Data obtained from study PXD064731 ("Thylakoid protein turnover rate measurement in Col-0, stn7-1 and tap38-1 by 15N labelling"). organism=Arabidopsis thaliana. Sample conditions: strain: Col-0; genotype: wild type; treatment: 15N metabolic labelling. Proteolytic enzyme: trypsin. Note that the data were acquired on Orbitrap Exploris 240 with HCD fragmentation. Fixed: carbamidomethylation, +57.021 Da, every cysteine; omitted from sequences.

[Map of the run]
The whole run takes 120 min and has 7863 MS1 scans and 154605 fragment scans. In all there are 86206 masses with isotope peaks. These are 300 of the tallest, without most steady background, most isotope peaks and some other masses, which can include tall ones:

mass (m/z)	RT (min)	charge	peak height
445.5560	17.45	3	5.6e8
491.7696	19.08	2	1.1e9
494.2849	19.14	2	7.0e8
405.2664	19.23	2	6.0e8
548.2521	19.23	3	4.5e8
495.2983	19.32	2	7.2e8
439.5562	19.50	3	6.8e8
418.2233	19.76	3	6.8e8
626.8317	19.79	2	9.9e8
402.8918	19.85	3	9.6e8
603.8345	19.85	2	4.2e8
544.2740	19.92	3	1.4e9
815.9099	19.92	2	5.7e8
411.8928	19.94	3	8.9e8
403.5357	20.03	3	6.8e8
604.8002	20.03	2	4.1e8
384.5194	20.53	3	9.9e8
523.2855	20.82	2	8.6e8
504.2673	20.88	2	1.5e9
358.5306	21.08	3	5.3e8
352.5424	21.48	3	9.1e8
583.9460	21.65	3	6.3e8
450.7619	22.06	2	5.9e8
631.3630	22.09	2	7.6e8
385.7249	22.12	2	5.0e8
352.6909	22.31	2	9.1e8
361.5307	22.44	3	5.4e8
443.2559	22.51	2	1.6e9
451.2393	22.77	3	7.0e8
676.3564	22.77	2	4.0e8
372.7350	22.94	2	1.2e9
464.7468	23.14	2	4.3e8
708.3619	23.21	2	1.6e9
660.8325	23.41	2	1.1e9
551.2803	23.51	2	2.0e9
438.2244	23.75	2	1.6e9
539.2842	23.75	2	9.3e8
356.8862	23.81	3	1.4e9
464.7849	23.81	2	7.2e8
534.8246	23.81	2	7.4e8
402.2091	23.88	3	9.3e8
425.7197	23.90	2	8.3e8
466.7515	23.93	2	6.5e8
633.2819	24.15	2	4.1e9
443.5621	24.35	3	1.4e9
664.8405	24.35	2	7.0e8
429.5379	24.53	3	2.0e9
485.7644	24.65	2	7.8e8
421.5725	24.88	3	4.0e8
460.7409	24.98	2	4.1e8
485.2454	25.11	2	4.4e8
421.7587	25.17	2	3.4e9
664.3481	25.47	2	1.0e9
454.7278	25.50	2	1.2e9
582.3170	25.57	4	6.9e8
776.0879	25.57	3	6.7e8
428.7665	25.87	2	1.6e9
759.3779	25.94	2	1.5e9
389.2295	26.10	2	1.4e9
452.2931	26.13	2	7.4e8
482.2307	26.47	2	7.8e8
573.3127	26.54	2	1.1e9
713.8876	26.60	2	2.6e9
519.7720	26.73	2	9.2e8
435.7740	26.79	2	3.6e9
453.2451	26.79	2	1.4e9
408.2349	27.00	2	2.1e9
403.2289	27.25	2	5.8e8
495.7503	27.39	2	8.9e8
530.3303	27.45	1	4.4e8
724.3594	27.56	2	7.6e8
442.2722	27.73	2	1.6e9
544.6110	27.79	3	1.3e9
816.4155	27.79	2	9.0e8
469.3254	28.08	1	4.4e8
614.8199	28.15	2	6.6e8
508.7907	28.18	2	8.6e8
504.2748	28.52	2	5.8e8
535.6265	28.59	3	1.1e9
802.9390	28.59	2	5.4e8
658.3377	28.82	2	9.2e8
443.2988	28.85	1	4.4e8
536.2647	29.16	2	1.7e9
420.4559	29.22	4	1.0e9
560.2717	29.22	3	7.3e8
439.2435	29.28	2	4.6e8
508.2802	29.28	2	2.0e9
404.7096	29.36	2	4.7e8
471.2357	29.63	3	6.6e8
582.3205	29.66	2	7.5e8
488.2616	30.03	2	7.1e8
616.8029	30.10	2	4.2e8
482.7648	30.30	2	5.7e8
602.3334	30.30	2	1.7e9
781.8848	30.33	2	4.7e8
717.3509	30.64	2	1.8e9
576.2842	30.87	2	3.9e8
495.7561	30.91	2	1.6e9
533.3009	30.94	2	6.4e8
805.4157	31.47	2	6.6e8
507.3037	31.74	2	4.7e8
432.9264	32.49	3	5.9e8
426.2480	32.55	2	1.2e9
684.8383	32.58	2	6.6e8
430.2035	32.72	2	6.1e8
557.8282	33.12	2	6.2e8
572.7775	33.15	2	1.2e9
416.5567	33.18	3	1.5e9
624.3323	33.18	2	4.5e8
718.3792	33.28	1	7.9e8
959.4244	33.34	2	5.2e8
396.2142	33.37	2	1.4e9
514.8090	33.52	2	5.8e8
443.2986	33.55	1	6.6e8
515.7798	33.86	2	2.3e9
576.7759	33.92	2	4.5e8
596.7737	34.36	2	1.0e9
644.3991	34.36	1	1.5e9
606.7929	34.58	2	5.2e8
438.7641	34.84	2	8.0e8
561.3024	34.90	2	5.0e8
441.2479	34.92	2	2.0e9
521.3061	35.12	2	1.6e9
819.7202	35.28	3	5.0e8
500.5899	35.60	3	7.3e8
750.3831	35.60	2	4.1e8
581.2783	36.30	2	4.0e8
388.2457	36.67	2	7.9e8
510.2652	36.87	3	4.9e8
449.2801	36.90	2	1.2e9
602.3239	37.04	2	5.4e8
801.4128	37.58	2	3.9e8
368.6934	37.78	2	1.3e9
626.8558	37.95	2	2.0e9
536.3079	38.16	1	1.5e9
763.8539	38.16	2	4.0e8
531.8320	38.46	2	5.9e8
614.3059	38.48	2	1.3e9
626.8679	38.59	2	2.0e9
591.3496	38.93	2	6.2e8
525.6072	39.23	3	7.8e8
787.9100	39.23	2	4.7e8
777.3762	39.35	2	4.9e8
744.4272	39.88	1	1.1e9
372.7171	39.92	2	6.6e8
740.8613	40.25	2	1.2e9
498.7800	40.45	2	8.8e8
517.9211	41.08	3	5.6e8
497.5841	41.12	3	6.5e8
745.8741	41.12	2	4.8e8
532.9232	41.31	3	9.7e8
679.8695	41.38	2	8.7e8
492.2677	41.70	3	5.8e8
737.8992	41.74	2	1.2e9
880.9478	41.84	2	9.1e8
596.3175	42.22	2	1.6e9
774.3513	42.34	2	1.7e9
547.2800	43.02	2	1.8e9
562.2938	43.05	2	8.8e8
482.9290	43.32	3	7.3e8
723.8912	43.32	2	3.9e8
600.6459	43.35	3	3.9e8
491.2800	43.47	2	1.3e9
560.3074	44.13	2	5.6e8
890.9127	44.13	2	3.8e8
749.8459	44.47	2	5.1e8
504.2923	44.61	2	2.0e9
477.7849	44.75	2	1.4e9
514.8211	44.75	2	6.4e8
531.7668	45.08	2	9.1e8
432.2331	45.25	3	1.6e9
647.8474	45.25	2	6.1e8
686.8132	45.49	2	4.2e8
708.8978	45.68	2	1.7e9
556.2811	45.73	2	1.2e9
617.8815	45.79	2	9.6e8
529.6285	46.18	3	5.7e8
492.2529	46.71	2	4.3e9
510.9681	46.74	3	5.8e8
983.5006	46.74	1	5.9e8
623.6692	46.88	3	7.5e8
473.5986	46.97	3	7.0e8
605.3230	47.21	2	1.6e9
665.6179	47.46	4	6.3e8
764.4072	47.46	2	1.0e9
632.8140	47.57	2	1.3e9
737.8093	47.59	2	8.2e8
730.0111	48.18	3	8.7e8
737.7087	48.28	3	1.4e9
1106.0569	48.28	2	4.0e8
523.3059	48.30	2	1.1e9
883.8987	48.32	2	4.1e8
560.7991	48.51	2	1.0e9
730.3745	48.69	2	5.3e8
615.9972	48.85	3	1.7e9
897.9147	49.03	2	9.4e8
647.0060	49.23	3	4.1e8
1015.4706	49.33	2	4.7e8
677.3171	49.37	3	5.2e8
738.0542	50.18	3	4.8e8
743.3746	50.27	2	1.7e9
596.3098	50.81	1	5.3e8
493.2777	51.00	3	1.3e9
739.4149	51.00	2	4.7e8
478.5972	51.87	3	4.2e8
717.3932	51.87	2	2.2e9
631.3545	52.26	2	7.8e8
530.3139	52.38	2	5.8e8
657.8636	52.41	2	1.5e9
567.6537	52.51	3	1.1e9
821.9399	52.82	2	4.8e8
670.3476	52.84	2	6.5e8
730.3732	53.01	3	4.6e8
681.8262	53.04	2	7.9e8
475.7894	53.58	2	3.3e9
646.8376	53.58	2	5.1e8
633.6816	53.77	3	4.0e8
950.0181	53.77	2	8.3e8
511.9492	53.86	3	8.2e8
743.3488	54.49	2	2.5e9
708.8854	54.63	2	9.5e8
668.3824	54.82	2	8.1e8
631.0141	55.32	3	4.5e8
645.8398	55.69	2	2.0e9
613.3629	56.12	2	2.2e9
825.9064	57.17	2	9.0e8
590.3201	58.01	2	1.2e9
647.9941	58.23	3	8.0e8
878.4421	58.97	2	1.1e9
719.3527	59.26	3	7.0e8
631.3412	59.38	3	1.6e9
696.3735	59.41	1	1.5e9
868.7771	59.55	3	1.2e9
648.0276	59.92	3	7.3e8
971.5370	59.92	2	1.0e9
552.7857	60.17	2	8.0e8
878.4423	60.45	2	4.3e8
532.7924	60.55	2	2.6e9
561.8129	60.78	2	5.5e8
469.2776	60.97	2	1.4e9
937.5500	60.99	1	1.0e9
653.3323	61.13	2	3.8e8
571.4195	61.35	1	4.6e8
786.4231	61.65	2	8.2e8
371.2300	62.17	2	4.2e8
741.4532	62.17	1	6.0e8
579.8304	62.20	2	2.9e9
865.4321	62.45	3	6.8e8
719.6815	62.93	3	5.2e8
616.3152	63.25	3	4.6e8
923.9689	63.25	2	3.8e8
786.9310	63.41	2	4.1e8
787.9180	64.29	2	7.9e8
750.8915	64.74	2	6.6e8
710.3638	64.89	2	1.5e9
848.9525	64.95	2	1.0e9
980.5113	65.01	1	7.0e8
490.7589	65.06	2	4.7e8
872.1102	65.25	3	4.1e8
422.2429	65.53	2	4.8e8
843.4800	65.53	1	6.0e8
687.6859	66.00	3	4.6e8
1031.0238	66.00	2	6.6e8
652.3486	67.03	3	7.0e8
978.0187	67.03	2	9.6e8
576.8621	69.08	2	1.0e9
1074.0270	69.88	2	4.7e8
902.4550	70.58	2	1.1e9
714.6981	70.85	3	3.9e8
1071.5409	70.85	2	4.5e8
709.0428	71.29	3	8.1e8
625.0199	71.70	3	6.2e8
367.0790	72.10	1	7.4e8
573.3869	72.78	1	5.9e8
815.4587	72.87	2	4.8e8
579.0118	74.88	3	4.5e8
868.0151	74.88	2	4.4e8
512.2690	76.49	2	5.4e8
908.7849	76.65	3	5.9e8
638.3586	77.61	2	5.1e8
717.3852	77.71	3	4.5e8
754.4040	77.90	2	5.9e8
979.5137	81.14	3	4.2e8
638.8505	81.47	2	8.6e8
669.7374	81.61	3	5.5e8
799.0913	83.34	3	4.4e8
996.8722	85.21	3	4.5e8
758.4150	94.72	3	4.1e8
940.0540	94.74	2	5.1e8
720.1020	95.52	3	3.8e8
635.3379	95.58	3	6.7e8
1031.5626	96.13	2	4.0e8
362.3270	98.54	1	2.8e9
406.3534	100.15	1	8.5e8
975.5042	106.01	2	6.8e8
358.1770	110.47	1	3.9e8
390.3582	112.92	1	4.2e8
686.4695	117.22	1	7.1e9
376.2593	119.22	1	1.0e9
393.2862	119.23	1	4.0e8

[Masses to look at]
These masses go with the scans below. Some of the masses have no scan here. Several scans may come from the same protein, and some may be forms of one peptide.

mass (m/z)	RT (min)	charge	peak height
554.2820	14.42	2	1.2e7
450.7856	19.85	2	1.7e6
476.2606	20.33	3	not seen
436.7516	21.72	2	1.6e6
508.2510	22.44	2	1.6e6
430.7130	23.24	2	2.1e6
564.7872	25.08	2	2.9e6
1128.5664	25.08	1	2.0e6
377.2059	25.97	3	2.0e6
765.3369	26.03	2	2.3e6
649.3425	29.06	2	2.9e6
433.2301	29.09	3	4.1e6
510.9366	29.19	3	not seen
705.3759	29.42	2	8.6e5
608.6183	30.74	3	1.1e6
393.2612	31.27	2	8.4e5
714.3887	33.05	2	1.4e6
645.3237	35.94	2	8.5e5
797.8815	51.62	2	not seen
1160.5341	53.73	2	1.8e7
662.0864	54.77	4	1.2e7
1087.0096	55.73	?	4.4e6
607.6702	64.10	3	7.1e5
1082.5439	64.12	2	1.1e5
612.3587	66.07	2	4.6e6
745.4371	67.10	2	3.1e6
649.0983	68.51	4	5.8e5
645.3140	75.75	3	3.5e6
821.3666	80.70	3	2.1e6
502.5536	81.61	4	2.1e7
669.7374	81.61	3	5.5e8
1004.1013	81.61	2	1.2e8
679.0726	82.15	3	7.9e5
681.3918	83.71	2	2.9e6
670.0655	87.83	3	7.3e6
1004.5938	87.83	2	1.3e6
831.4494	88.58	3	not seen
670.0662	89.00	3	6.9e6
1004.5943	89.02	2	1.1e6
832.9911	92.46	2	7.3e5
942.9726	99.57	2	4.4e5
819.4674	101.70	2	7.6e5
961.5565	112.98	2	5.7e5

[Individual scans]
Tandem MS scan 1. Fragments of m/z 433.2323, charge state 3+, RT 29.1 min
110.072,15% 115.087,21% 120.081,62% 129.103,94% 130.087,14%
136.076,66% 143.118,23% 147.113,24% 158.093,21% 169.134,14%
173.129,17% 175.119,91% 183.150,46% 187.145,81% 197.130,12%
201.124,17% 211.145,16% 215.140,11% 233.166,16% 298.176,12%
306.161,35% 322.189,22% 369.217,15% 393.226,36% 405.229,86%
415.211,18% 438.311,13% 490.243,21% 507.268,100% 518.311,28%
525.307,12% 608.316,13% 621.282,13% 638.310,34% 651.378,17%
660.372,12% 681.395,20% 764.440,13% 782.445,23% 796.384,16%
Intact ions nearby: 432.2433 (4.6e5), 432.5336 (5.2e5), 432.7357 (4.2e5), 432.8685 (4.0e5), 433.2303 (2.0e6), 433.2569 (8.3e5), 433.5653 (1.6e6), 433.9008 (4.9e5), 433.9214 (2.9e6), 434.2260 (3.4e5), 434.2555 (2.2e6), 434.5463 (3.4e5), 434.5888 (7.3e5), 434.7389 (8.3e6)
Putative peptide: YKPISAMNAFR
Chance of being right: 98%
Alternative assignments: none found
Assignments: 507.268 (y4) | 175.119 (y1) | 136.076 (imm(Y)) | 120.081 (imm(F)) | 183.150 (int PI-28) | 393.226 (y3) | 638.310 (y5) | 322.189 (y2) | 158.093 (y1-17) | 490.243 (y4-17) | 201.124 (int IS) | 173.129 (int IS-28) | 211.145 (int PI) | 796.384 (y7) | 369.217 (int PISA) | 621.282 (y5-17) | 660.372 (b6) | 298.176 (int PIS)
Probably co-isolated: KPVIAGDTLVMR (3+), giving 306.161 (y2) | 405.229 (y3) | 438.311 (b4) | 518.311 (y4) | 681.395 (b7) | 782.445 (b8)

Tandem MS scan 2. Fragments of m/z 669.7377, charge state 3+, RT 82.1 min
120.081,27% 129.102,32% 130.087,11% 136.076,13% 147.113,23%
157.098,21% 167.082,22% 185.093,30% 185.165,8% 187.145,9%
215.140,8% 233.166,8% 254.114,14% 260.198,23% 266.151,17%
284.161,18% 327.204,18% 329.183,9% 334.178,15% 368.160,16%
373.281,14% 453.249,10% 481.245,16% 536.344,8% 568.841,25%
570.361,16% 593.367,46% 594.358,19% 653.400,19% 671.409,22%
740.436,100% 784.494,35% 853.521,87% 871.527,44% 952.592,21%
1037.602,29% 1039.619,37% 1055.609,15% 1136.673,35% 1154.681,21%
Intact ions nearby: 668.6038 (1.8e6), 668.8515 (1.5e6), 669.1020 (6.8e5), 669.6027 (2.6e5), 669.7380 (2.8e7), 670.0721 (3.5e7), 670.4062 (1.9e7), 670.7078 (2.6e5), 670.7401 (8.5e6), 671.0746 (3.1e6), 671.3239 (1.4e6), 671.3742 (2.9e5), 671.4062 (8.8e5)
Putative peptide: KITNLTLSPSVIFGYLLK
Chance of being right: 99%
Alternative assignments: none found
Assignments: 740.436 (y6) | 853.521 (y7) | 593.367 (y5) | 871.527 (b8) | 1039.619 (y9) | 1136.673 (y10) | 784.494 (b7) | 129.102 (y1-18) | 185.093 (int SP) | 1037.602 (b10-18) | 120.081 (imm(F)) | 568.841 (y10^2+) | 147.113 (y1) | 260.198 (y2) | 167.082 (int SP-18) | 671.409 (b6) | 1154.681 (b11) | 952.592 (y8) | 157.098 (int SP-28) | 653.400 (b6-18) | 284.161 (int PSV) | 327.204 (b6-18^2+) | 266.151 (int PSV-18) | 368.160 (int FGY) | 570.361 (b5) | 481.245 (int IFGY) | 1055.609 (b10) | 334.178 (int GYL) | 373.281 (y3) | 136.076 (imm(Y)) | 130.087 (y1-17) | 329.183 (int ITN) | 187.145 (y3^2+) | 215.140 (int IT) | 536.344 (y4)

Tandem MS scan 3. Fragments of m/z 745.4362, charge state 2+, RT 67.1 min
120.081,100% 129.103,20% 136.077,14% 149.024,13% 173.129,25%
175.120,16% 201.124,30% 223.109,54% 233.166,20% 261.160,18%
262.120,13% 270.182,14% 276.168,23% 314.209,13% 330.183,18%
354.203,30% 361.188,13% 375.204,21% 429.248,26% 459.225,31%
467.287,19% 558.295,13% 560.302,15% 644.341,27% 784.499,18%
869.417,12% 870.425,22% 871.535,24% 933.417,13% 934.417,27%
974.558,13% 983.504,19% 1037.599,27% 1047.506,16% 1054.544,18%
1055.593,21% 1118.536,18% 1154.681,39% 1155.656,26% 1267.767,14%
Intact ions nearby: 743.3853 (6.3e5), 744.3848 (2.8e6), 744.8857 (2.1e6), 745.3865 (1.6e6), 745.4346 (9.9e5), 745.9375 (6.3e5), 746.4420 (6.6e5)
Compared with scan 2, the neutral mass is about 517.33 Da lighter. Shared peaks include scan 2's b7, b8 and b11. Moved by the same mass: scan 2's y6 to 223.109 (y2 here).
Putative peptide: KITNLTLSPSVIFG
Chance of being right: 90%
Alternative assignments: none found
Assignments: 120.081 (imm(F)) | 223.109 (y2) | 1154.681 (b11) | 1037.599 (b10-18) | 871.535 (b8) | 784.499 (b7) | 1267.767 (b12)

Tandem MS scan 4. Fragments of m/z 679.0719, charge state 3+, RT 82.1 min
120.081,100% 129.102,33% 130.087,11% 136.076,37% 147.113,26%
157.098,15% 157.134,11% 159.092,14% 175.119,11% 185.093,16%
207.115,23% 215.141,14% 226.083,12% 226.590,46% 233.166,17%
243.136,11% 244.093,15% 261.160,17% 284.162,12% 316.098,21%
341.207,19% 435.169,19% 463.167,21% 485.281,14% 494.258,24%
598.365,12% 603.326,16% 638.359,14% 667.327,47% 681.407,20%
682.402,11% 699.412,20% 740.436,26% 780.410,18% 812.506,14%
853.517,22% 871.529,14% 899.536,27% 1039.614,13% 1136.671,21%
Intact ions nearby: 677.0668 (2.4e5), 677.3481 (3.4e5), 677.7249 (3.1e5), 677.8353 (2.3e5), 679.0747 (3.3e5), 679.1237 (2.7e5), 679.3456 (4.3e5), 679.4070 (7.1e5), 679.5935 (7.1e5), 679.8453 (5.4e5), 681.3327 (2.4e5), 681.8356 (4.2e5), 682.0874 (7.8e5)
Against scan 2, this peptide measures about 28.00 Da heavier. Recurring here: scan 2's y1, y6, y7, y9 and y10. Shifted by that mass: scan 2's b5 to 598.365, b6 to 699.412, b8 to 899.536.
Putative peptide: (fo)-KITNLTLSPSVIFGYLLK
Chance of being right: 85%
Alternative assignments: none found
Assignments: 120.081 (imm(F)) | 136.076 (imm(Y)) | 129.102 (a1) | 899.536 (b8) | 147.113 (y1) | 740.436 (y6) | 853.517 (y7) | 1136.671 (y10) | 699.412 (b6) | 233.166 (int IF-28) | 261.160 (int IF) | 185.093 (int SP) | 157.098 (b1) | 215.141 (int IT) | 485.281 (b4) | 871.529 (a8) | 1039.614 (y9) | 598.365 (b5) | 284.162 (int PSV) | 243.136 (b4^2+) | 130.087 (y1-17)

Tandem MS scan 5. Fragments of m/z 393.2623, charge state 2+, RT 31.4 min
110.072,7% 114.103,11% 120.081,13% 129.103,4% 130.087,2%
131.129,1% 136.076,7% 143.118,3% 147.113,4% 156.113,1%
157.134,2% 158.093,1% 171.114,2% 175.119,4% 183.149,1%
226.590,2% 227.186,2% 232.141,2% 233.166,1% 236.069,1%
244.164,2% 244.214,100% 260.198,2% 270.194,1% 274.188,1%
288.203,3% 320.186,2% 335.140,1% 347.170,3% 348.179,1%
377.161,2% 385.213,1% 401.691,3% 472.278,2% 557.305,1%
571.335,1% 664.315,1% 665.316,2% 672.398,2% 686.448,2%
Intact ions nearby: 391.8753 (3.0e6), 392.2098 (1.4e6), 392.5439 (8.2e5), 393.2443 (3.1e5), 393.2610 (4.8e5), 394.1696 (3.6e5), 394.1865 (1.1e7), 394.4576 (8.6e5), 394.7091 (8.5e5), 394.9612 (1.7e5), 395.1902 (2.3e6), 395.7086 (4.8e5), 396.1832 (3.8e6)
Putative peptide: VAELLIK
Chance of being right: 45%
Alternative assignments: VAEILIK (confidence 45%)
These differ only by I and L, which have the same mass.
Assignments under the best match: 129.103 (y1-18) | 147.113 (y1) | 143.118 (a2) | 130.087 (y1-17) | 686.448 (y6) | 260.198 (y2) | 171.114 (b2)

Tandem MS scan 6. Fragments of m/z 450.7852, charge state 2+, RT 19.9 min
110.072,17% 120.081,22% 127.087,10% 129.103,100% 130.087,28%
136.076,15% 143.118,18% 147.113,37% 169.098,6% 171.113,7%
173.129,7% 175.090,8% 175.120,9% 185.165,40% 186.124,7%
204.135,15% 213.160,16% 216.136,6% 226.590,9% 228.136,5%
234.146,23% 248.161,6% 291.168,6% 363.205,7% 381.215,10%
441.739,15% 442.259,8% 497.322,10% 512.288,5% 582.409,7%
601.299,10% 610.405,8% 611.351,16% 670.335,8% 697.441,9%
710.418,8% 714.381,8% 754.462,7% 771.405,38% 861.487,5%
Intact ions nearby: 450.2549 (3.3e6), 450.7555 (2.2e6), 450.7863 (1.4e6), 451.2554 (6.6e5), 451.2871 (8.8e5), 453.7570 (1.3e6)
Putative peptide: RLINLSGK
Chance of being right: 98%
Alternative assignments: none found
Assignments: 129.103 (y1-18) | 147.113 (y1) | 130.087 (y1-17) | 204.135 (y2) | 497.322 (b4) | 697.441 (b6) | 610.405 (b5) | 754.462 (b7) | 186.124 (y2-18) | 582.409 (a5) | 291.168 (y3)

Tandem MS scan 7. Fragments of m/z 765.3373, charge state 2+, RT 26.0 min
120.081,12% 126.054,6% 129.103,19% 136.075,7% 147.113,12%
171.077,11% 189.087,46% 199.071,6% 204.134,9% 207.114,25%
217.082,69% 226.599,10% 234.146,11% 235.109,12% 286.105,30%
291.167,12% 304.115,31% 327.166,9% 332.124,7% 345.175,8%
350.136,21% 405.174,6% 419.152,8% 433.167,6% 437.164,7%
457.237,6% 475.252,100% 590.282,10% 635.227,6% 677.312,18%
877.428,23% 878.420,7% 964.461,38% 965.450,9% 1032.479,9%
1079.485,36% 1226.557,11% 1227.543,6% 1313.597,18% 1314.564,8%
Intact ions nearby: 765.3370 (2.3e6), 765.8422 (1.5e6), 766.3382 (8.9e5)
Putative peptide: SESFDSISSDPSSGK
Chance of being right: 99%
Alternative assignments: none found
Assignments: 475.252 (y5) | 217.082 (b2) | 189.087 (a2) | 964.461 (y10) | 1079.485 (y11) | 304.115 (b3) | 286.105 (b3-18) | 207.114 (int SF-28) | 877.428 (y9) | 350.136 (int SFD) | 129.103 (y1-18) | 677.312 (y7) | 1313.597 (y13) | 235.109 (int SF) | 120.081 (imm(F)) | 147.113 (y1) | 291.167 (y3) | 1226.557 (y12) | 590.282 (y6) | 204.134 (y2) | 332.124 (int SFD-18) | 437.164 (int SFDS) | 199.071 (b2-18) | 457.237 (y5-18) | 635.227 (b6-18)

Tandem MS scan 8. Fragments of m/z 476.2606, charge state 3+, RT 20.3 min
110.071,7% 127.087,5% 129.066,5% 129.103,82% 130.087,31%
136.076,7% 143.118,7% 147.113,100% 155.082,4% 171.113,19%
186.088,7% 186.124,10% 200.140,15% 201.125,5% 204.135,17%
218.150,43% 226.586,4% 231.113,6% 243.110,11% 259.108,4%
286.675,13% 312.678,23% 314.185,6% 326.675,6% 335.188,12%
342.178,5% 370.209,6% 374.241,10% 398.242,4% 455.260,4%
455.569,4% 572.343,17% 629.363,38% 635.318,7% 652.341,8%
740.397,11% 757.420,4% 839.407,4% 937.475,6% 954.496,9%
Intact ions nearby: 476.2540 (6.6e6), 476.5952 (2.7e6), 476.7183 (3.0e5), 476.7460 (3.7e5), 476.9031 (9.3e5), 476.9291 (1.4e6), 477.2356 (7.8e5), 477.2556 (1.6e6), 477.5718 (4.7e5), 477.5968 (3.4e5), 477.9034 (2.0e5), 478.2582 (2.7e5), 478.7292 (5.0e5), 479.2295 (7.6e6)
Putative peptide: LGANVGSAQGPTGLGK
Chance of being right: 99%
Alternative assignments: none found
Assignments: 147.113 (y1) | 129.103 (y1-18) | 629.363 (y7) | 130.087 (y1-17) | 171.113 (b2) | 572.343 (y6) | 204.135 (y2) | 286.675 (y6^2+) | 740.397 (y8-17) | 243.110 (int GAN) | 374.241 (y4) | 186.124 (y2-18) | 954.496 (y11-18) | 652.341 (b8-18) | 143.118 (a2) | 186.088 (int AN) | 370.209 (y8-18^2+) | 127.087 (int GP-28) | 129.066 (int GA) | 342.178 (int GANV) | 455.260 (b5) | 155.082 (int GP) | 757.420 (y8)

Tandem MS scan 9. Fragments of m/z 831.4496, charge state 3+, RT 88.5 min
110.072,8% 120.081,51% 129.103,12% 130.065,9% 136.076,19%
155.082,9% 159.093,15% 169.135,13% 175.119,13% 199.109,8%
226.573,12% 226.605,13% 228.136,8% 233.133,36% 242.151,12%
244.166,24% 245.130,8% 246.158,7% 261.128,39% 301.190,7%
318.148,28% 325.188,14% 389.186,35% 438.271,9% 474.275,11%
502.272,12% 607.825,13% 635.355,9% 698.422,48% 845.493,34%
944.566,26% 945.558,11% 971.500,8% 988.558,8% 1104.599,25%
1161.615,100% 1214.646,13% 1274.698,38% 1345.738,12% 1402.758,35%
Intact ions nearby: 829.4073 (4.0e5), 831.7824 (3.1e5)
Putative peptide: AFFGLVLGSEGSLPEFEQIQVPK
Chance of being right: 60%
Alternative assignments: none found
Assignments: 120.081 (imm(F)) | 244.166 (y2) | 607.825 (y10^2+) | 1214.646 (y10) | 129.103 (y1-18) | 635.355 (b6) | 988.558 (y8)

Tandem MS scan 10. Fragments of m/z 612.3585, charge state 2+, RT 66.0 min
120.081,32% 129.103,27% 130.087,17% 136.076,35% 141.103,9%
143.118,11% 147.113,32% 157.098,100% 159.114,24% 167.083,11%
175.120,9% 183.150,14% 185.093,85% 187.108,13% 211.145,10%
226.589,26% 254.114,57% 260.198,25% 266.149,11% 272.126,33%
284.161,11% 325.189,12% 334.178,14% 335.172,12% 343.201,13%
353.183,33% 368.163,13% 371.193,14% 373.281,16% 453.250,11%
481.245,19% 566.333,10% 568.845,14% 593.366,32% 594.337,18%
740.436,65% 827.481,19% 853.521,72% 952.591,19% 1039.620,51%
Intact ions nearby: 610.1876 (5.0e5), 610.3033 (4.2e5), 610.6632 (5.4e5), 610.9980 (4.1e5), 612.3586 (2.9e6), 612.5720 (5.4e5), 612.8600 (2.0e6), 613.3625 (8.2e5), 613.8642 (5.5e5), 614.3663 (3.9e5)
Against scan 2, this peptide measures about 783.49 Da lighter. The peaks in common include scan 2's y2, y3, y5, y6, y7, y8, y9 and y10^2+. Moved by the same mass: scan 2's b10 to 272.126 (b3 here), b11 to 371.193 (b4 here).
Putative peptide: SPSVIFGYLLK
Chance of being right: 99%
Alternative assignments: none found
Assignments: 157.098 (a2) | 185.093 (b2) | 853.521 (y7) | 740.436 (y6) | 254.114 (b3-18) | 1039.620 (y9) | 136.076 (imm(Y)) | 353.183 (b4-18) | 272.126 (b3) | 593.366 (y5) | 120.081 (imm(F)) | 147.113 (y1) | 129.103 (y1-18) | 260.198 (y2) | 159.114 (int SV-28) | 952.591 (y8) | 481.245 (int IFGY) | 130.087 (y1-17) | 373.281 (y3) | 334.178 (int GYL) | 371.193 (b4) | 568.845 (y10^2+) | 368.163 (int FGY) | 187.108 (int SV) | 343.201 (a4) | 266.149 (int PSV-18) | 284.161 (int PSV) | 167.083 (b2-18)

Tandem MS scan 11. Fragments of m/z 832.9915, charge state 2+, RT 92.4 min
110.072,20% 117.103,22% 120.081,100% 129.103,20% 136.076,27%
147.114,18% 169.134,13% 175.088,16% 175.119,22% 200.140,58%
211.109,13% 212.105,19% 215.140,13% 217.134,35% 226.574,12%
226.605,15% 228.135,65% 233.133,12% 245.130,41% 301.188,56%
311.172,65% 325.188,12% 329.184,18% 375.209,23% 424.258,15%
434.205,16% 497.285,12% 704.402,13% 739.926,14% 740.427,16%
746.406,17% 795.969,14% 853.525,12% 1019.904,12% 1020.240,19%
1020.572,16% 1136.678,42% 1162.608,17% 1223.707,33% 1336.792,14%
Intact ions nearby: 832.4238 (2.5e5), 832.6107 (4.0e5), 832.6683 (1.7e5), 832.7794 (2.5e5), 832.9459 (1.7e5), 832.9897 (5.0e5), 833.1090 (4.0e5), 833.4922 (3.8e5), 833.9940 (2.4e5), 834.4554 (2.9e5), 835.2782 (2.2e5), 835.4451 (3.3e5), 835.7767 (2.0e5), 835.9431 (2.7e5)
Compared with scan 2, the neutral mass is about 342.22 Da lighter. The peaks in common include scan 2's y1, y7 and y10. Shifted by that mass: scan 2's b5 to 228.135 (b2 here), b6 to 329.184 (b3 here).
Putative peptide: NLTLSPSVIFGYLLK
Chance of being right: 99%
Alternative assignments: none found
Assignments: 120.081 (imm(F)) | 311.172 (b3-18) | 228.135 (b2) | 200.140 (a2) | 301.188 (a3) | 1136.678 (y10) | 1223.707 (y11) | 136.076 (imm(Y)) | 129.103 (y1-18) | 329.184 (b3) | 147.114 (y1) | 424.258 (b4-18) | 1336.792 (y12) | 211.109 (b2-17) | 215.140 (int LT) | 853.525 (y7)

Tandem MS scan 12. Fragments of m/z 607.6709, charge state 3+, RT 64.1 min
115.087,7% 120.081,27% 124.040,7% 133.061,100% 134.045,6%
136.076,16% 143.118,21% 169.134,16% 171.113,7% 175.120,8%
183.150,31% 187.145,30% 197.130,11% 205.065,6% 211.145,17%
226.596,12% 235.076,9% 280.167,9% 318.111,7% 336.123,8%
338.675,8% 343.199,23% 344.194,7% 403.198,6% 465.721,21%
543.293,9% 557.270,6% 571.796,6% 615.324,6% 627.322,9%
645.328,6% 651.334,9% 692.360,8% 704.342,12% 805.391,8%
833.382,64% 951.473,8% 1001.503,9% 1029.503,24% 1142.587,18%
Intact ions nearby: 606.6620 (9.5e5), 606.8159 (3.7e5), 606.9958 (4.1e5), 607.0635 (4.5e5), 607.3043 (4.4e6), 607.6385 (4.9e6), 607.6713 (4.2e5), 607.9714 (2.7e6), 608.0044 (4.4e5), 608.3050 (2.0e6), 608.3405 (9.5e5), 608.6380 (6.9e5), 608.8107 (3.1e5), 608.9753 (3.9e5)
Putative peptide: TLQTISLLAYLHEYR
Chance of being right: 60%
Alternative assignments: none found
Assignments: 187.145 (a2) | 343.199 (b3) | 136.076 (imm(Y)) | 197.130 (b2-18) | 175.120 (y1) | 951.473 (y7)
Probably co-isolated: GIDRDFEPVLSM(ox)TPLN (3+), giving 133.061 (y1) | 171.113 (b2) | 557.270 (b5) | 833.382 (b7) | 1029.503 (b9) | 1142.587 (b10)

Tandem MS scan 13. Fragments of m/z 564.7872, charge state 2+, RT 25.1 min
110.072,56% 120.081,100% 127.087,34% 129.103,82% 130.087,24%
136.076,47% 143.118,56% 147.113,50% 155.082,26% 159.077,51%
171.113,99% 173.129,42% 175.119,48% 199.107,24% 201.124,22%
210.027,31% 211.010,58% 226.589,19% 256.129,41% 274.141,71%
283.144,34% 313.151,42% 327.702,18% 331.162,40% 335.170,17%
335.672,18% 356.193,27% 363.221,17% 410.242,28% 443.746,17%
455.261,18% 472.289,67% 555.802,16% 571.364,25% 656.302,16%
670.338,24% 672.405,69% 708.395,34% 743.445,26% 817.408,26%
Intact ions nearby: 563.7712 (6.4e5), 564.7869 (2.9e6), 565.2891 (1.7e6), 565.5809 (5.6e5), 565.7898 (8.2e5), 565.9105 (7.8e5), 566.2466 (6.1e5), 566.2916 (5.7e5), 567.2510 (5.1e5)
Relative to scan 8, the neutral mass is about 298.20 Da lighter. Shared peaks include that scan's b2 and b5. Moved by the same mass: scan 8's y6 to 274.141 (y3 here), y7 to 331.162 (y4 here).
Putative peptide: LGANVGSAQGPTG
Chance of being right: 90%
Alternative assignments: none found
Assignments: 171.113 (b2) | 274.141 (y3) | 143.118 (a2) | 159.077 (y2-18) | 313.151 (y4-18) | 256.129 (y3-18) | 331.162 (y4) | 356.193 (b4) | 455.261 (b5) | 656.302 (y8-18)

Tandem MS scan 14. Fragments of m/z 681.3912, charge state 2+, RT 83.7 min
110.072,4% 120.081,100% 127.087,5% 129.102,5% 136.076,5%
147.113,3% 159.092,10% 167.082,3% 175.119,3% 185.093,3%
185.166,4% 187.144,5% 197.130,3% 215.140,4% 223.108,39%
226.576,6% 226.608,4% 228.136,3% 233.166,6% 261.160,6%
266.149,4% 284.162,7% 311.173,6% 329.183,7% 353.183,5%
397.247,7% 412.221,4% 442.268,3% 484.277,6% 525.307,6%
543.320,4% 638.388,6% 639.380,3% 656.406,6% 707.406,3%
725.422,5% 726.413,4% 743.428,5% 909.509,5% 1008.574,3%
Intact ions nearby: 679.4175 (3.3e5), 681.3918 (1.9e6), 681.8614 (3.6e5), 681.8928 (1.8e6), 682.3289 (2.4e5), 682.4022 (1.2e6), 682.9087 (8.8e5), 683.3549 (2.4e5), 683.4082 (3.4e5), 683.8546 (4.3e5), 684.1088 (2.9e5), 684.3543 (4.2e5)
Compared with scan 3, this peptide measures about 128.09 Da lighter. Shared peaks include scan 3's y2. Moved by the same mass: that scan's b7 to 656.406 (b6 here), b8 to 743.428 (b7 here).
Putative peptide: ITNLTLSPSVIFG
Chance of being right: 99%
Alternative assignments: none found
Assignments: 120.081 (imm(F)) | 223.108 (y2) | 397.247 (int PSVI) | 329.183 (b3) | 284.162 (int PSV) | 525.307 (b5-18) | 656.406 (b6) | 261.160 (int IF) | 311.173 (b3-18) | 233.166 (int IF-28) | 638.388 (b6-18) | 743.428 (b7) | 725.422 (b7-18) | 909.509 (b9-18) | 187.144 (a2) | 543.320 (b5) | 266.149 (int PSV-18) | 215.140 (b2) | 726.413 (b7-17) | 442.268 (b4) | 1008.574 (b10-18) | 185.093 (int SP) | 197.130 (b2-18) | 228.136 (int NL) | 167.082 (int SP-18) | 639.380 (b6-17)

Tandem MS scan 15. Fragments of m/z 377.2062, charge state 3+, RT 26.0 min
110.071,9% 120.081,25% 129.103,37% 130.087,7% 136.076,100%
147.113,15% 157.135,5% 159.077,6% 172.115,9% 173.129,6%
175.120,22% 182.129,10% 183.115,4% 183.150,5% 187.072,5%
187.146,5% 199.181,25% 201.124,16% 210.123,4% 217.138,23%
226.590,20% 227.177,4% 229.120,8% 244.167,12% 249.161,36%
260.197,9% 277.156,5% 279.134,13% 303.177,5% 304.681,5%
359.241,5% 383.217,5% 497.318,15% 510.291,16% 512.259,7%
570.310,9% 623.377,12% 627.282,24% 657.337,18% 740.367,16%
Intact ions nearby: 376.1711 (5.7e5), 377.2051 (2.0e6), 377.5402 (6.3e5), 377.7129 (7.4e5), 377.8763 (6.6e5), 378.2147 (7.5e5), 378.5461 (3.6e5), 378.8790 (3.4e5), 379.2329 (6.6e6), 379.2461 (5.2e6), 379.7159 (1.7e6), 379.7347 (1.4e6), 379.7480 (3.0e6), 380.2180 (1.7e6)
Putative peptide: YIIIDEAHR
Chance of being right: 98%
Alternative assignments: none found
Assignments: 136.076 (imm(Y)) | 249.161 (a2) | 627.282 (y5) | 175.120 (y1) | 740.367 (y6) | 110.071 (imm(H)) | 512.259 (y4) | 277.156 (b2) | 383.217 (y3)

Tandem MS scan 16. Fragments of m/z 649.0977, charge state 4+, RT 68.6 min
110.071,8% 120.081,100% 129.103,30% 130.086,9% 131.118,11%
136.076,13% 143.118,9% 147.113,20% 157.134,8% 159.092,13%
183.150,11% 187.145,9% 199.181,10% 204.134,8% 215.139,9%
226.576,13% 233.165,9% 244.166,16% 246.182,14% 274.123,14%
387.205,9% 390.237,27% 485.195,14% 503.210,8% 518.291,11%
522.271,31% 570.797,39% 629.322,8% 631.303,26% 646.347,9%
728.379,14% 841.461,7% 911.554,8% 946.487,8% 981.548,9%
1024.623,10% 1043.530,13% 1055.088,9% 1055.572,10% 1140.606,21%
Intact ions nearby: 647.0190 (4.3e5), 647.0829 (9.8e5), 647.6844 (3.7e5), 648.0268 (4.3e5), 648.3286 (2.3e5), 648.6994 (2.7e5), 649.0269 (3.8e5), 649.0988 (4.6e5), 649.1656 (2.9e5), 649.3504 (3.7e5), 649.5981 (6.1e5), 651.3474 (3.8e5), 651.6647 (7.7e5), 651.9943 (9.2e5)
Putative peptide: GKN(deam)GWLAIQEELLPPPVHMYTAK
Chance of being right: 80%
Alternative assignments: none found
Assignments: 570.797 (y10^2+) | 522.271 (y9^2+) | 129.103 (y1-18) | 1140.606 (y10) | 147.113 (y1) | 728.379 (b7) | 136.076 (imm(Y)) | 159.092 (imm(W)) | 1043.530 (y9) | 646.347 (y17^3+) | 130.086 (y1-17) | 946.487 (y8) | 110.071 (imm(H)) | 841.461 (b8)

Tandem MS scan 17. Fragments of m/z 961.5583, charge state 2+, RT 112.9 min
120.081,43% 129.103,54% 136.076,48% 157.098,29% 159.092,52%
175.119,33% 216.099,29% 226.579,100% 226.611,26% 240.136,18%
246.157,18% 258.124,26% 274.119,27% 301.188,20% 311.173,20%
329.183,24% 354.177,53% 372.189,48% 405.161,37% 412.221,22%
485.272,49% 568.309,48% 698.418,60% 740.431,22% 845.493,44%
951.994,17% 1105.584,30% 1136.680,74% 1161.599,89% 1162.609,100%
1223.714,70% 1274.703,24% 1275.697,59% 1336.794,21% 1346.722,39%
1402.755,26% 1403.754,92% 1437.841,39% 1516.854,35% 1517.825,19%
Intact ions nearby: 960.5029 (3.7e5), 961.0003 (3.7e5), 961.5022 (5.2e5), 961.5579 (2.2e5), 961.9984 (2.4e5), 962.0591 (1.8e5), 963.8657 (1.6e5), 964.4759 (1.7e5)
Putative peptide: (carb)-ITNLTLSPSVIFGYLLK
Chance of being right: 40%
Alternative assignments: none found
Assignments: 1136.680 (y10) | 1223.714 (y11) | 129.103 (a1) | 354.177 (b3-18) | 485.272 (b4) | 136.076 (imm(Y)) | 568.309 (b5-18) | 372.189 (b3) | 120.081 (imm(F)) | 1437.841 (y13) | 157.098 (b1) | 329.183 (int TNL) | 740.431 (y6) | 1336.794 (y12) | 311.173 (int TNL-18) | 240.136 (b2-18)

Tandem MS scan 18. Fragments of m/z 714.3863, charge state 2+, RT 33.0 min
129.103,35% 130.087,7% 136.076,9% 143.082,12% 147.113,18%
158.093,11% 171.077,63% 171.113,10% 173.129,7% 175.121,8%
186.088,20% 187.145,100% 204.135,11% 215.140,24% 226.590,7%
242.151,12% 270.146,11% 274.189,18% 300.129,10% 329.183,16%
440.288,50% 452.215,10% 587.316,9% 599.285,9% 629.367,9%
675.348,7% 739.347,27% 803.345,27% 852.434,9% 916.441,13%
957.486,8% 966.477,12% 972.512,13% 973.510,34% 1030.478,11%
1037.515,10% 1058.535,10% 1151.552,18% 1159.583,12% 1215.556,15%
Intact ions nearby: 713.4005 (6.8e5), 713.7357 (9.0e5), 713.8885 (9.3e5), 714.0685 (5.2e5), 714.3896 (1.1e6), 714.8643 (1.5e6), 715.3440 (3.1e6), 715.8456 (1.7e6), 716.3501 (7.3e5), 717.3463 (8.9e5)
Putative peptide: LGANVGSAQGPTGLGK as its M+1 isotope
Chance of being right: 70%
Alternative assignments: LGAN(deam)VGSAQGPTGLGK (confidence 10%)
Assignments under the best match: 129.103 (y1-18) | 973.510 (y11 13C) | 147.113 (y1) | 972.512 (y11) | 242.151 (b3) | 204.135 (y2) | 171.113 (b2) | 629.367 (y7) | 130.087 (y1-17)

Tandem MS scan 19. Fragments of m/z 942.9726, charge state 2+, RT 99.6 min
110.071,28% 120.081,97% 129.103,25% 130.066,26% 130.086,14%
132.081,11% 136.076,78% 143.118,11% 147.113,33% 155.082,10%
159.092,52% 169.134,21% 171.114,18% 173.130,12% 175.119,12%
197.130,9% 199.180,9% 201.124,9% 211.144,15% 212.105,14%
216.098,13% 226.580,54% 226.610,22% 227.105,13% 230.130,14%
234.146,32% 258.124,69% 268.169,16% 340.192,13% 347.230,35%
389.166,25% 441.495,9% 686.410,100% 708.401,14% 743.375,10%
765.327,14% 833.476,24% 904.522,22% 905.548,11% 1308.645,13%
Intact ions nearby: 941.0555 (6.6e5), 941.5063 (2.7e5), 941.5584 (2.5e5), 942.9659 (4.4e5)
Putative peptide: unassigned

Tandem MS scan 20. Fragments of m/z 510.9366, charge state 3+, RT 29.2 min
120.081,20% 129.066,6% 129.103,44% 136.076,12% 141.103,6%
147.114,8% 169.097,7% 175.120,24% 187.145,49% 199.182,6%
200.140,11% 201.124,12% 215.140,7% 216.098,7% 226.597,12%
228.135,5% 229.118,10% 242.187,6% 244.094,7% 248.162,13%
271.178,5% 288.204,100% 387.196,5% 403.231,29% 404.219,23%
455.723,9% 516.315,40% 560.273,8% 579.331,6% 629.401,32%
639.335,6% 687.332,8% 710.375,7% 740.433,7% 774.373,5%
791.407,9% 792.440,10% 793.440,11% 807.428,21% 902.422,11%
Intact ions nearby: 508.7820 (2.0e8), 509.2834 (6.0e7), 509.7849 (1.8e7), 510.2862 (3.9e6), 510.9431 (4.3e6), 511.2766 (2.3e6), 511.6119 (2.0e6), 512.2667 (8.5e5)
Putative peptide: LKNESDSQLLDIR
Chance of being right: 90%
Alternative assignments: none found
Assignments: 288.204 (y2) | 516.315 (y4) | 629.401 (y5) | 403.231 (y3) | 175.120 (y1) | 201.124 (int LD-28) | 902.422 (b8) | 229.118 (int LD) | 687.332 (b6) | 216.098 (int SQ) | 244.094 (int NE) | 740.433 (y6-17) | 242.187 (b2) | 271.178 (y2-17)

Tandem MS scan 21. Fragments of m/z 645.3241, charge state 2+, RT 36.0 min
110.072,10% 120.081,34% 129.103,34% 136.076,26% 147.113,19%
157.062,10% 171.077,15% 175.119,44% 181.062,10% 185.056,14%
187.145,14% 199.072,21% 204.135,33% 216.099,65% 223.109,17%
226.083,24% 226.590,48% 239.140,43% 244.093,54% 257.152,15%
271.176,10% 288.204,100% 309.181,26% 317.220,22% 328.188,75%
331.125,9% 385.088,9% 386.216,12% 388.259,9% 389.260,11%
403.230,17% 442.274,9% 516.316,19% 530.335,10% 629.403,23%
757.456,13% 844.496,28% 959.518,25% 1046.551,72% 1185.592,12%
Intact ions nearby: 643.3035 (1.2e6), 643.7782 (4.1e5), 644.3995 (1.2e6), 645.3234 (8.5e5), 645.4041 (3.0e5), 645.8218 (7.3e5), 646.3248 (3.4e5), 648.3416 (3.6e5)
Compared with scan 20, the neutral mass is about 241.15 Da lighter. Recurring here: scan 20's y1, y2, y3, y4 and y5.
Putative peptide: NESDSQLLDIR
Chance of being right: 99%
Alternative assignments: none found
Assignments: 288.204 (y2) | 1046.551 (y9) | 216.099 (a2) | 244.093 (b2) | 175.119 (y1) | 844.496 (y7) | 959.518 (y8) | 226.083 (b2-18) | 629.403 (y5) | 516.316 (y4) | 403.230 (y3) | 757.456 (y6) | 271.176 (y2-17) | 331.125 (b3)

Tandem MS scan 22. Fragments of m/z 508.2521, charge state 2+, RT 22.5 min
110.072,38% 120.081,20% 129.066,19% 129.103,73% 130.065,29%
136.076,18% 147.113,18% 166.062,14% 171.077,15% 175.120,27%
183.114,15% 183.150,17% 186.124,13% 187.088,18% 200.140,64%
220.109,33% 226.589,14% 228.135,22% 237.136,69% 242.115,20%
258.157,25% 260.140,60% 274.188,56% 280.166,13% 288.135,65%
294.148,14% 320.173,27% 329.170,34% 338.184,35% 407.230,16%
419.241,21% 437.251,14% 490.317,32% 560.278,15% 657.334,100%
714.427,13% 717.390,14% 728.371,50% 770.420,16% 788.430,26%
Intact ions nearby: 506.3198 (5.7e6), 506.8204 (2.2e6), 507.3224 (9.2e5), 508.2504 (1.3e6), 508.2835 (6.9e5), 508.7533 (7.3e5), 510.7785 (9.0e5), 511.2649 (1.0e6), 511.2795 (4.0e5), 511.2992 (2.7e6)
Putative peptide: TWAPGGGDVR
Chance of being right: 99%
Alternative assignments: none found
Assignments: 657.334 (y7) | 288.135 (b2) | 260.140 (a2) | 274.188 (y2) | 728.371 (y8) | 329.170 (y7^2+) | 175.120 (y1) | 560.278 (y6)

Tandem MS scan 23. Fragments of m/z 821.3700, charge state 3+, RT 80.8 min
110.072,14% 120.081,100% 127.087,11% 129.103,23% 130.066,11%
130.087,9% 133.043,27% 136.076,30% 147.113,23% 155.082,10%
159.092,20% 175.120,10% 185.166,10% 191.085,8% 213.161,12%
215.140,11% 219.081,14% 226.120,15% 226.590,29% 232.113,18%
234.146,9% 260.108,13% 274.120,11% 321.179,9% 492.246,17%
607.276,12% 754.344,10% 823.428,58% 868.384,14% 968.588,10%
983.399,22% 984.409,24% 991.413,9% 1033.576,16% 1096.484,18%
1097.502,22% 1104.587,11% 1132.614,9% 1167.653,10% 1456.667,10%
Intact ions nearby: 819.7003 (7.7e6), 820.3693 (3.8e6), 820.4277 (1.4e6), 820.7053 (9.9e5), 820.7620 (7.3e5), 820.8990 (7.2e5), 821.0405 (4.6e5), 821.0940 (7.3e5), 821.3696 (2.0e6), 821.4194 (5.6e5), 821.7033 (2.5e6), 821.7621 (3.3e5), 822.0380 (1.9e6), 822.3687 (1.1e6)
Putative peptide: GSFSDAENTVVCVLDNFDGNSSK
Chance of being right: 90%
Alternative assignments: none found
Assignments: 120.081 (imm(F)) | 133.043 (imm(C(cam))) | 984.409 (y9 13C) | 129.103 (y1-18) | 147.113 (y1) | 983.399 (y9) | 1096.484 (y10) | 492.246 (y5) | 868.384 (y8) | 607.276 (y6) | 274.120 (b3-18) | 754.344 (y7) | 130.087 (y1-17) | 234.146 (y2) | 321.179 (y3) | 991.413 (b10-17)

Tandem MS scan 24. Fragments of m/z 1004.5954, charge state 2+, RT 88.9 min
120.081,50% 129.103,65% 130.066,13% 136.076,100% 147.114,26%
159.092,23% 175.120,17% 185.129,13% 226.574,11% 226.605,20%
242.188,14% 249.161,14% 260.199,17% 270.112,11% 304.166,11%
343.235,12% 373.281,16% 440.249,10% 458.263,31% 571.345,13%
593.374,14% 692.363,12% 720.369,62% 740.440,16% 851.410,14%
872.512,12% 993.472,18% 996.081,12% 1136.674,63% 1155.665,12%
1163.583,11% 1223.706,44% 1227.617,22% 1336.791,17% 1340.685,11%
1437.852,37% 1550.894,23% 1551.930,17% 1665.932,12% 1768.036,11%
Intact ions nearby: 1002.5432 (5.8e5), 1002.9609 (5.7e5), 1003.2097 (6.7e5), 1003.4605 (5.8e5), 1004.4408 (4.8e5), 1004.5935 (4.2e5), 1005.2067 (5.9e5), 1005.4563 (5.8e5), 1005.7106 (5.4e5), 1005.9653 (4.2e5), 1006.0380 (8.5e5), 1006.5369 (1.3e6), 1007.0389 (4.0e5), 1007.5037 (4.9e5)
Relative to scan 2, this peptide measures about 0.98 Da heavier. Recurring here: that scan's y1, y2, y3, y5, y6 and y10. Shifted by that mass: that scan's b5 to 571.345, b8 to 872.512, b11 to 1155.665.
Putative peptide: KITN(deam)LTLSPSVIFGYLLK
Chance of being right: 98%
Alternative assignments: none found
Assignments: 136.076 (imm(Y)) | 129.103 (y1-18) | 1136.674 (y10) | 120.081 (imm(F)) | 1223.706 (y11) | 1437.852 (y13) | 458.263 (b4) | 147.114 (y1) | 1336.791 (y12) | 260.199 (y2) | 740.440 (y6) | 373.281 (y3) | 593.374 (y5) | 242.188 (b2) | 571.345 (b5) | 1665.932 (y15) | 1155.665 (b11) | 343.235 (b3) | 996.081 (precursor-17^2+) | 872.512 (b8) | 440.249 (b4-18)

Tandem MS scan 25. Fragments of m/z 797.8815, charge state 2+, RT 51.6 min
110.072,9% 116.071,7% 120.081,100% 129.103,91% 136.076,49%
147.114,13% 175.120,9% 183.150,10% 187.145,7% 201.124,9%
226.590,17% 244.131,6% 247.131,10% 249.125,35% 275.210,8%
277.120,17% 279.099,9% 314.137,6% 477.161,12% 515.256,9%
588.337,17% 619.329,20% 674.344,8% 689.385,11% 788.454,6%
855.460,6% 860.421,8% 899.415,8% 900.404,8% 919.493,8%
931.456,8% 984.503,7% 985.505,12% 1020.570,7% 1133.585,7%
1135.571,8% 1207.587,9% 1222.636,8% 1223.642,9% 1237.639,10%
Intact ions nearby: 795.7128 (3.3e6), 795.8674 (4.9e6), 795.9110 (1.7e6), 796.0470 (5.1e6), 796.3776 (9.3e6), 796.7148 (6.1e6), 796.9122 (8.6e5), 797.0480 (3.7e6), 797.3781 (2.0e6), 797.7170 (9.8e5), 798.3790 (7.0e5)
Putative peptide: QETTGFAWWAGNAR
Chance of being right: 55%
Alternative assignments: none found
Assignments: 120.081 (imm(F)) | 175.120 (y1) | 674.344 (y6) | 931.456 (y8) | 860.421 (y7)

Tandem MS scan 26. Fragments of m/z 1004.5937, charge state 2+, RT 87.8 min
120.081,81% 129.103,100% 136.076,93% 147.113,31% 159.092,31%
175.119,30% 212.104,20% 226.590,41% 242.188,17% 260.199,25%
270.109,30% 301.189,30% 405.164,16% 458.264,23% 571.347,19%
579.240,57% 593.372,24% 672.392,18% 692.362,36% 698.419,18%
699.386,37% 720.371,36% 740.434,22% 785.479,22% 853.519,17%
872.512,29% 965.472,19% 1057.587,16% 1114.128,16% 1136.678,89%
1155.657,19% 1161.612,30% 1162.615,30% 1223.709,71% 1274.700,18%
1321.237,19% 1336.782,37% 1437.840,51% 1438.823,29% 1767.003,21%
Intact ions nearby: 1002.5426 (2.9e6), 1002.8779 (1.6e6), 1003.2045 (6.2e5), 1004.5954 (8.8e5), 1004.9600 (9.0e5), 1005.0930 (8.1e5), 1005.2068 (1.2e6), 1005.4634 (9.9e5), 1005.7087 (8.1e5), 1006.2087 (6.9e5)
The same precursor as scan 24. Recurring here: scan 24's y1, y2, y5, y6, y10, y11, y12 and y13.
Putative peptide: KITN(deam)LTLSPSVIFGYLLK
Chance of being right: 95%
Alternative assignments: none found
Assignments: 129.103 (y1-18) | 136.076 (imm(Y)) | 1136.678 (y10) | 120.081 (imm(F)) | 1223.709 (y11) | 1437.840 (y13) | 1336.782 (y12) | 147.113 (y1) | 872.512 (b8) | 260.199 (y2) | 593.372 (y5) | 458.264 (b4) | 740.434 (y6) | 785.479 (b7) | 1767.003 (y16) | 571.347 (b5) | 1155.657 (b11) | 672.392 (b6) | 242.188 (b2) | 853.519 (y7)

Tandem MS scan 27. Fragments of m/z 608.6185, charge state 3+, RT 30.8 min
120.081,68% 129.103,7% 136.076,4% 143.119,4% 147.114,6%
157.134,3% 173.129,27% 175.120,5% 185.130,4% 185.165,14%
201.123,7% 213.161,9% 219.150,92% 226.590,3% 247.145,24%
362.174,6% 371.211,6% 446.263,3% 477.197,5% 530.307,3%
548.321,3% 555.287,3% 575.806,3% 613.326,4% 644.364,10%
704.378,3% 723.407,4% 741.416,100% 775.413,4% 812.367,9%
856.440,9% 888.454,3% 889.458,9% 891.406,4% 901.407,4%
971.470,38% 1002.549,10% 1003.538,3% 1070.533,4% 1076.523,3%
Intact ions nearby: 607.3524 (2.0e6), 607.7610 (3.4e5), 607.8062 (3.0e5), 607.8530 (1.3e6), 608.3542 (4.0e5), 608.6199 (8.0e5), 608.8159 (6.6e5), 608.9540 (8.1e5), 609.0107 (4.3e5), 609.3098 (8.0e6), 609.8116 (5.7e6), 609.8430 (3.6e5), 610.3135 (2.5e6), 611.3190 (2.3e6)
Putative peptide: SIASEMEGKTEEEVER
Chance of being right: 90%
Alternative assignments: none found
Assignments: 173.129 (a2) | 812.367 (y14^2+) | 201.123 (b2) | 175.120 (y1) | 891.406 (y7) | 1076.523 (y9)

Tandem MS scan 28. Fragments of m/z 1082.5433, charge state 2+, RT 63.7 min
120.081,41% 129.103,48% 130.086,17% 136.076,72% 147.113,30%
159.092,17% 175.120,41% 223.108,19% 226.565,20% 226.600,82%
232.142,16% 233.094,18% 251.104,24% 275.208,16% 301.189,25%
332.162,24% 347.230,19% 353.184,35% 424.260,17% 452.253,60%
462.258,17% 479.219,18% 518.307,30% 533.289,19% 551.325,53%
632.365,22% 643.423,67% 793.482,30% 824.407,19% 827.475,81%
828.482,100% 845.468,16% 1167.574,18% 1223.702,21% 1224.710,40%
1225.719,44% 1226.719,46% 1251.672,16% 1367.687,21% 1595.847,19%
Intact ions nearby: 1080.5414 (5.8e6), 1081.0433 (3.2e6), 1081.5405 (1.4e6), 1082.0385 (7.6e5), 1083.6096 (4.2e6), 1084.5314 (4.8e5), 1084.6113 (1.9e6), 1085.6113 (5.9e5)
Putative peptide: unassigned

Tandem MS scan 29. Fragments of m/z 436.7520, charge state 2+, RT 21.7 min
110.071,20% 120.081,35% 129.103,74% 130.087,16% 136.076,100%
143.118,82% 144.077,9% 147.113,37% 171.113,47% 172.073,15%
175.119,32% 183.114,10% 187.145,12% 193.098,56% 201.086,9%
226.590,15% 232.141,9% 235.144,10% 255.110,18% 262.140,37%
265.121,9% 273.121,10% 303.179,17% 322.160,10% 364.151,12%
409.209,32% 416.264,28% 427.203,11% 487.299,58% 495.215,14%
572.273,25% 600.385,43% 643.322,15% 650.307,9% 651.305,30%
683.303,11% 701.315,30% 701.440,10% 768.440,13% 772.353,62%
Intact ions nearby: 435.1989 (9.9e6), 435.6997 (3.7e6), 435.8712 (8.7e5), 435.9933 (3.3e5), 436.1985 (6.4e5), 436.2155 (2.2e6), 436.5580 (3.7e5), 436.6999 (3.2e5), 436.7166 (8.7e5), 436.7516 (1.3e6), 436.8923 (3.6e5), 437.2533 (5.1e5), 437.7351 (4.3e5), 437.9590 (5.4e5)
Putative peptide: NGTLALAGR
Chance of being right: 99%
Alternative assignments: none found
Assignments: 487.299 (y5) | 600.385 (y6) | 175.119 (y1) | 416.264 (y4) | 255.110 (b3-18) | 303.179 (y3) | 172.073 (b2) | 273.121 (b3) | 701.440 (y7) | 232.141 (y2) | 144.077 (a2)

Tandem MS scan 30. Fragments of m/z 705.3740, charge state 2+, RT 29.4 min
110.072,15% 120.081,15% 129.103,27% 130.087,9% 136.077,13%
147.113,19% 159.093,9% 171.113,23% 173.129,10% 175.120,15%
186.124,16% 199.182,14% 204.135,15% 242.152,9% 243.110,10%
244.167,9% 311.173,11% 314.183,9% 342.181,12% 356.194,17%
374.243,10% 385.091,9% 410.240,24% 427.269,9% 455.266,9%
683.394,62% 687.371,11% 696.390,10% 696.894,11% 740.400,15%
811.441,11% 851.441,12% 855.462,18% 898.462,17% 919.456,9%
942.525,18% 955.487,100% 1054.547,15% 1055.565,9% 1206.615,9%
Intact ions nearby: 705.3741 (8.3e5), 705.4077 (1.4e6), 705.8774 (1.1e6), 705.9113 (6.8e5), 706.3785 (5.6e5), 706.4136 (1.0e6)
Compared with scan 8, the neutral mass is about 17.03 Da lighter. Shared peaks include that scan's b2, b5, y1, y2 and y4. Shifted by that mass: scan 8's y8 to 740.400.
Putative peptide: LGANVGSAQ(-nh3)GPTGLGK
Chance of being right: 70%
Alternative assignments: none found
Assignments: 955.487 (y11) | 129.103 (y1-18) | 171.113 (b2) | 147.113 (y1) | 898.462 (y10) | 356.194 (b4) | 186.124 (y2-18) | 1054.547 (y12) | 740.400 (y8) | 204.135 (y2) | 342.181 (int GANV) | 811.441 (y9) | 374.243 (y4) | 243.110 (int GAN) | 130.087 (y1-17) | 242.152 (b3) | 427.269 (a5) | 455.266 (b5) | 1206.615 (b14)

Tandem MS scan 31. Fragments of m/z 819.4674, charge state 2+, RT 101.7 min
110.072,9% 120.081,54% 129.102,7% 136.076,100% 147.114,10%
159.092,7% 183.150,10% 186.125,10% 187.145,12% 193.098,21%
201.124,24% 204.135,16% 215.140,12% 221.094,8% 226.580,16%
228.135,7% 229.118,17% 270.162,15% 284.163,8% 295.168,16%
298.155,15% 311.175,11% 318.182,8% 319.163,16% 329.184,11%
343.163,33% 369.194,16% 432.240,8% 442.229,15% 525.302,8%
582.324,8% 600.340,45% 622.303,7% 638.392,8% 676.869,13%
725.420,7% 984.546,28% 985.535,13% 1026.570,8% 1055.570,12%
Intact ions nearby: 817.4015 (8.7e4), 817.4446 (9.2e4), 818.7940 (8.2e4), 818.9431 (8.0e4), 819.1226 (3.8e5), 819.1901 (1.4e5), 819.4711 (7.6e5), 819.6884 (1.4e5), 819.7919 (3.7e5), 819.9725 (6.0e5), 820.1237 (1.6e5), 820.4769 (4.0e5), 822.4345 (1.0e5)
Putative peptide: ITNLTLSPSVIFGYL
Chance of being right: 70%
Alternative assignments: none found
Assignments: 136.076 (imm(Y)) | 120.081 (imm(F)) | 295.168 (y2) | 187.145 (a2) | 215.140 (b2) | 329.184 (b3) | 311.175 (b3-18) | 1026.570 (b10) | 525.302 (b5-18) | 638.392 (b6-18) | 318.182 (int IFG) | 284.163 (int PSV) | 725.420 (b7-18)

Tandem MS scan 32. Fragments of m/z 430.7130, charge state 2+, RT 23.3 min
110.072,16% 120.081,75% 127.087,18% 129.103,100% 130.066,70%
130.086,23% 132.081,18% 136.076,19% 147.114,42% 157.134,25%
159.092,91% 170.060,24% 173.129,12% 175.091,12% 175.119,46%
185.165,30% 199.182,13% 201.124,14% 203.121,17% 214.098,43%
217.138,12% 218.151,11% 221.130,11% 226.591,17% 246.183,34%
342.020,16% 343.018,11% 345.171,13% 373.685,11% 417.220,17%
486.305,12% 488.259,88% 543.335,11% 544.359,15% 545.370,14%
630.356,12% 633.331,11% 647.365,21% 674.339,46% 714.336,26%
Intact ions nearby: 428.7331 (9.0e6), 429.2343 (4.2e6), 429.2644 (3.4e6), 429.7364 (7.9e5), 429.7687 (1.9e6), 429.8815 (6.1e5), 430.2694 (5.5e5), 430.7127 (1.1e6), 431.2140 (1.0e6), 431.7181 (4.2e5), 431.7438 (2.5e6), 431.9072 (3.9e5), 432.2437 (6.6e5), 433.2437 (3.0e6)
Putative peptide: WWAGNAR
Chance of being right: 98%
Alternative assignments: none found
Assignments: 159.092 (imm(W)) | 488.259 (y5) | 674.339 (y6) | 175.119 (y1) | 417.220 (y4) | 345.171 (a2)

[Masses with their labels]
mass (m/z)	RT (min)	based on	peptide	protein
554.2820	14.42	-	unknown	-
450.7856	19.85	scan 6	RLINLSGK	psbC
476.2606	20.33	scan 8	LGANVGSAQGPTGLGK	psbC
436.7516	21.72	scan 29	NGTLALAGR	psbC
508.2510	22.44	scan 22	TWAPGGGDVR	psbC
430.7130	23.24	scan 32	WWAGNAR	psbC
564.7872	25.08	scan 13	LGANVGSAQGPTG	psbC
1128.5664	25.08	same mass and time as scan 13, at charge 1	LGANVGSAQGPTG	psbC
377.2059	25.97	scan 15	YIIIDEAHR	CHR17 (or a close relative)
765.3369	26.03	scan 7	SESFDSISSDPSSGK	STR4A
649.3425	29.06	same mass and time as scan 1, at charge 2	YKPISAMNAFR	STR4A
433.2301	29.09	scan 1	YKPISAMNAFR	STR4A
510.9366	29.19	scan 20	LKNESDSQLLDIR	STR4A
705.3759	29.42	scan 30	LGANVGSAQ(-nh3)GPTGLGK (uncertain)	psbC, if the peptide is right
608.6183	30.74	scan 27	SIASEMEGKTEEEVER	CHR17 (or a close relative)
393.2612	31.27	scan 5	VAELLIK (I or L uncertain)	STR4A (or a close relative)
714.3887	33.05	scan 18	LGANVGSAQGPTGLGK as its M+1 isotope (uncertain)	psbC, if the peptide is right
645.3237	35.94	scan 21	NESDSQLLDIR	STR4A
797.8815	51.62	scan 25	QETTGFAWWAGNAR (uncertain)	psbC, if the peptide is right
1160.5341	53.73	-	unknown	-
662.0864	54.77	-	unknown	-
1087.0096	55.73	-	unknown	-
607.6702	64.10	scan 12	TLQTISLLAYLHEYR (uncertain)	CHR17 (or a close relative), if the peptide is right
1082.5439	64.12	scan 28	unknown	-
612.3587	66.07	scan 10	SPSVIFGYLLK	psbC
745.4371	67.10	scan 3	KITNLTLSPSVIFG	psbC
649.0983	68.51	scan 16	GKN(deam)GWLAIQEELLPPPVHMYTAK (uncertain)	STR4A, if the peptide is right
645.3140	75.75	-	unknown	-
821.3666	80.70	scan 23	GSFSDAENTVVCVLDNFDGNSSK	STR4A
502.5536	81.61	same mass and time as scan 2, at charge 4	KITNLTLSPSVIFGYLLK	psbC
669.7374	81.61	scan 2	KITNLTLSPSVIFGYLLK	psbC
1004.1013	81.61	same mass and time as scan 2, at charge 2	KITNLTLSPSVIFGYLLK	psbC
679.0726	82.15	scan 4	(fo)-KITNLTLSPSVIFGYLLK	psbC
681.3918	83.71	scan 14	ITNLTLSPSVIFG	psbC
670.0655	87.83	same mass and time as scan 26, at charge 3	KITN(deam)LTLSPSVIFGYLLK	psbC
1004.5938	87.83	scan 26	KITN(deam)LTLSPSVIFGYLLK	psbC
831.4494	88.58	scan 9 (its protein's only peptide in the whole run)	AFFGLVLGSEGSLPEFEQIQVPK (uncertain)	COG6, if the peptide is right (rests on one peptide)
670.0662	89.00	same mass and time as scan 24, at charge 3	KITN(deam)LTLSPSVIFGYLLK	psbC
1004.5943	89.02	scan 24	KITN(deam)LTLSPSVIFGYLLK	psbC
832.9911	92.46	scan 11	NLTLSPSVIFGYLLK	psbC
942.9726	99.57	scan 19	unknown	-
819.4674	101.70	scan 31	ITNLTLSPSVIFGYL (uncertain)	psbC, if the peptide is right
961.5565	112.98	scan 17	(carb)-ITNLTLSPSVIFGYLLK (only a guess)	psbC, if the peptide is right

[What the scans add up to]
- Scans 1, 5, 7, 20, 21 and 23: 6 peptides of Rhodanese-like domain-containing protein 4A, chloroplastic (STR4A, Q56XR7). These scans cover residues 62-76, 118-128, 130-142 and 181-210 of its 264 residues. 1 of the peptides could also come from a close relative. Scan 16 may belong here too.
- Scans 2, 3, 4, 6, 8, 10, 11, 13, 14, 22, 24, 26, 29 and 32: 11 peptides of Photosystem II CP43 reaction center protein (psbC, P56778). These scans cover residues 18-26, 35-48, 188-215 and 324-339 of its 473 residues. Scans 17, 18, 25, 30 and 31 may belong here too.
- Scans 15 and 27: 2 peptides of ISWI chromatin-remodeling complex ATPase CHR17 (CHR17, F4JY24). These scans cover residues 318-326 and 872-887 of its 1069 residues. Each could also come from a close relative. Scan 12 may belong here too.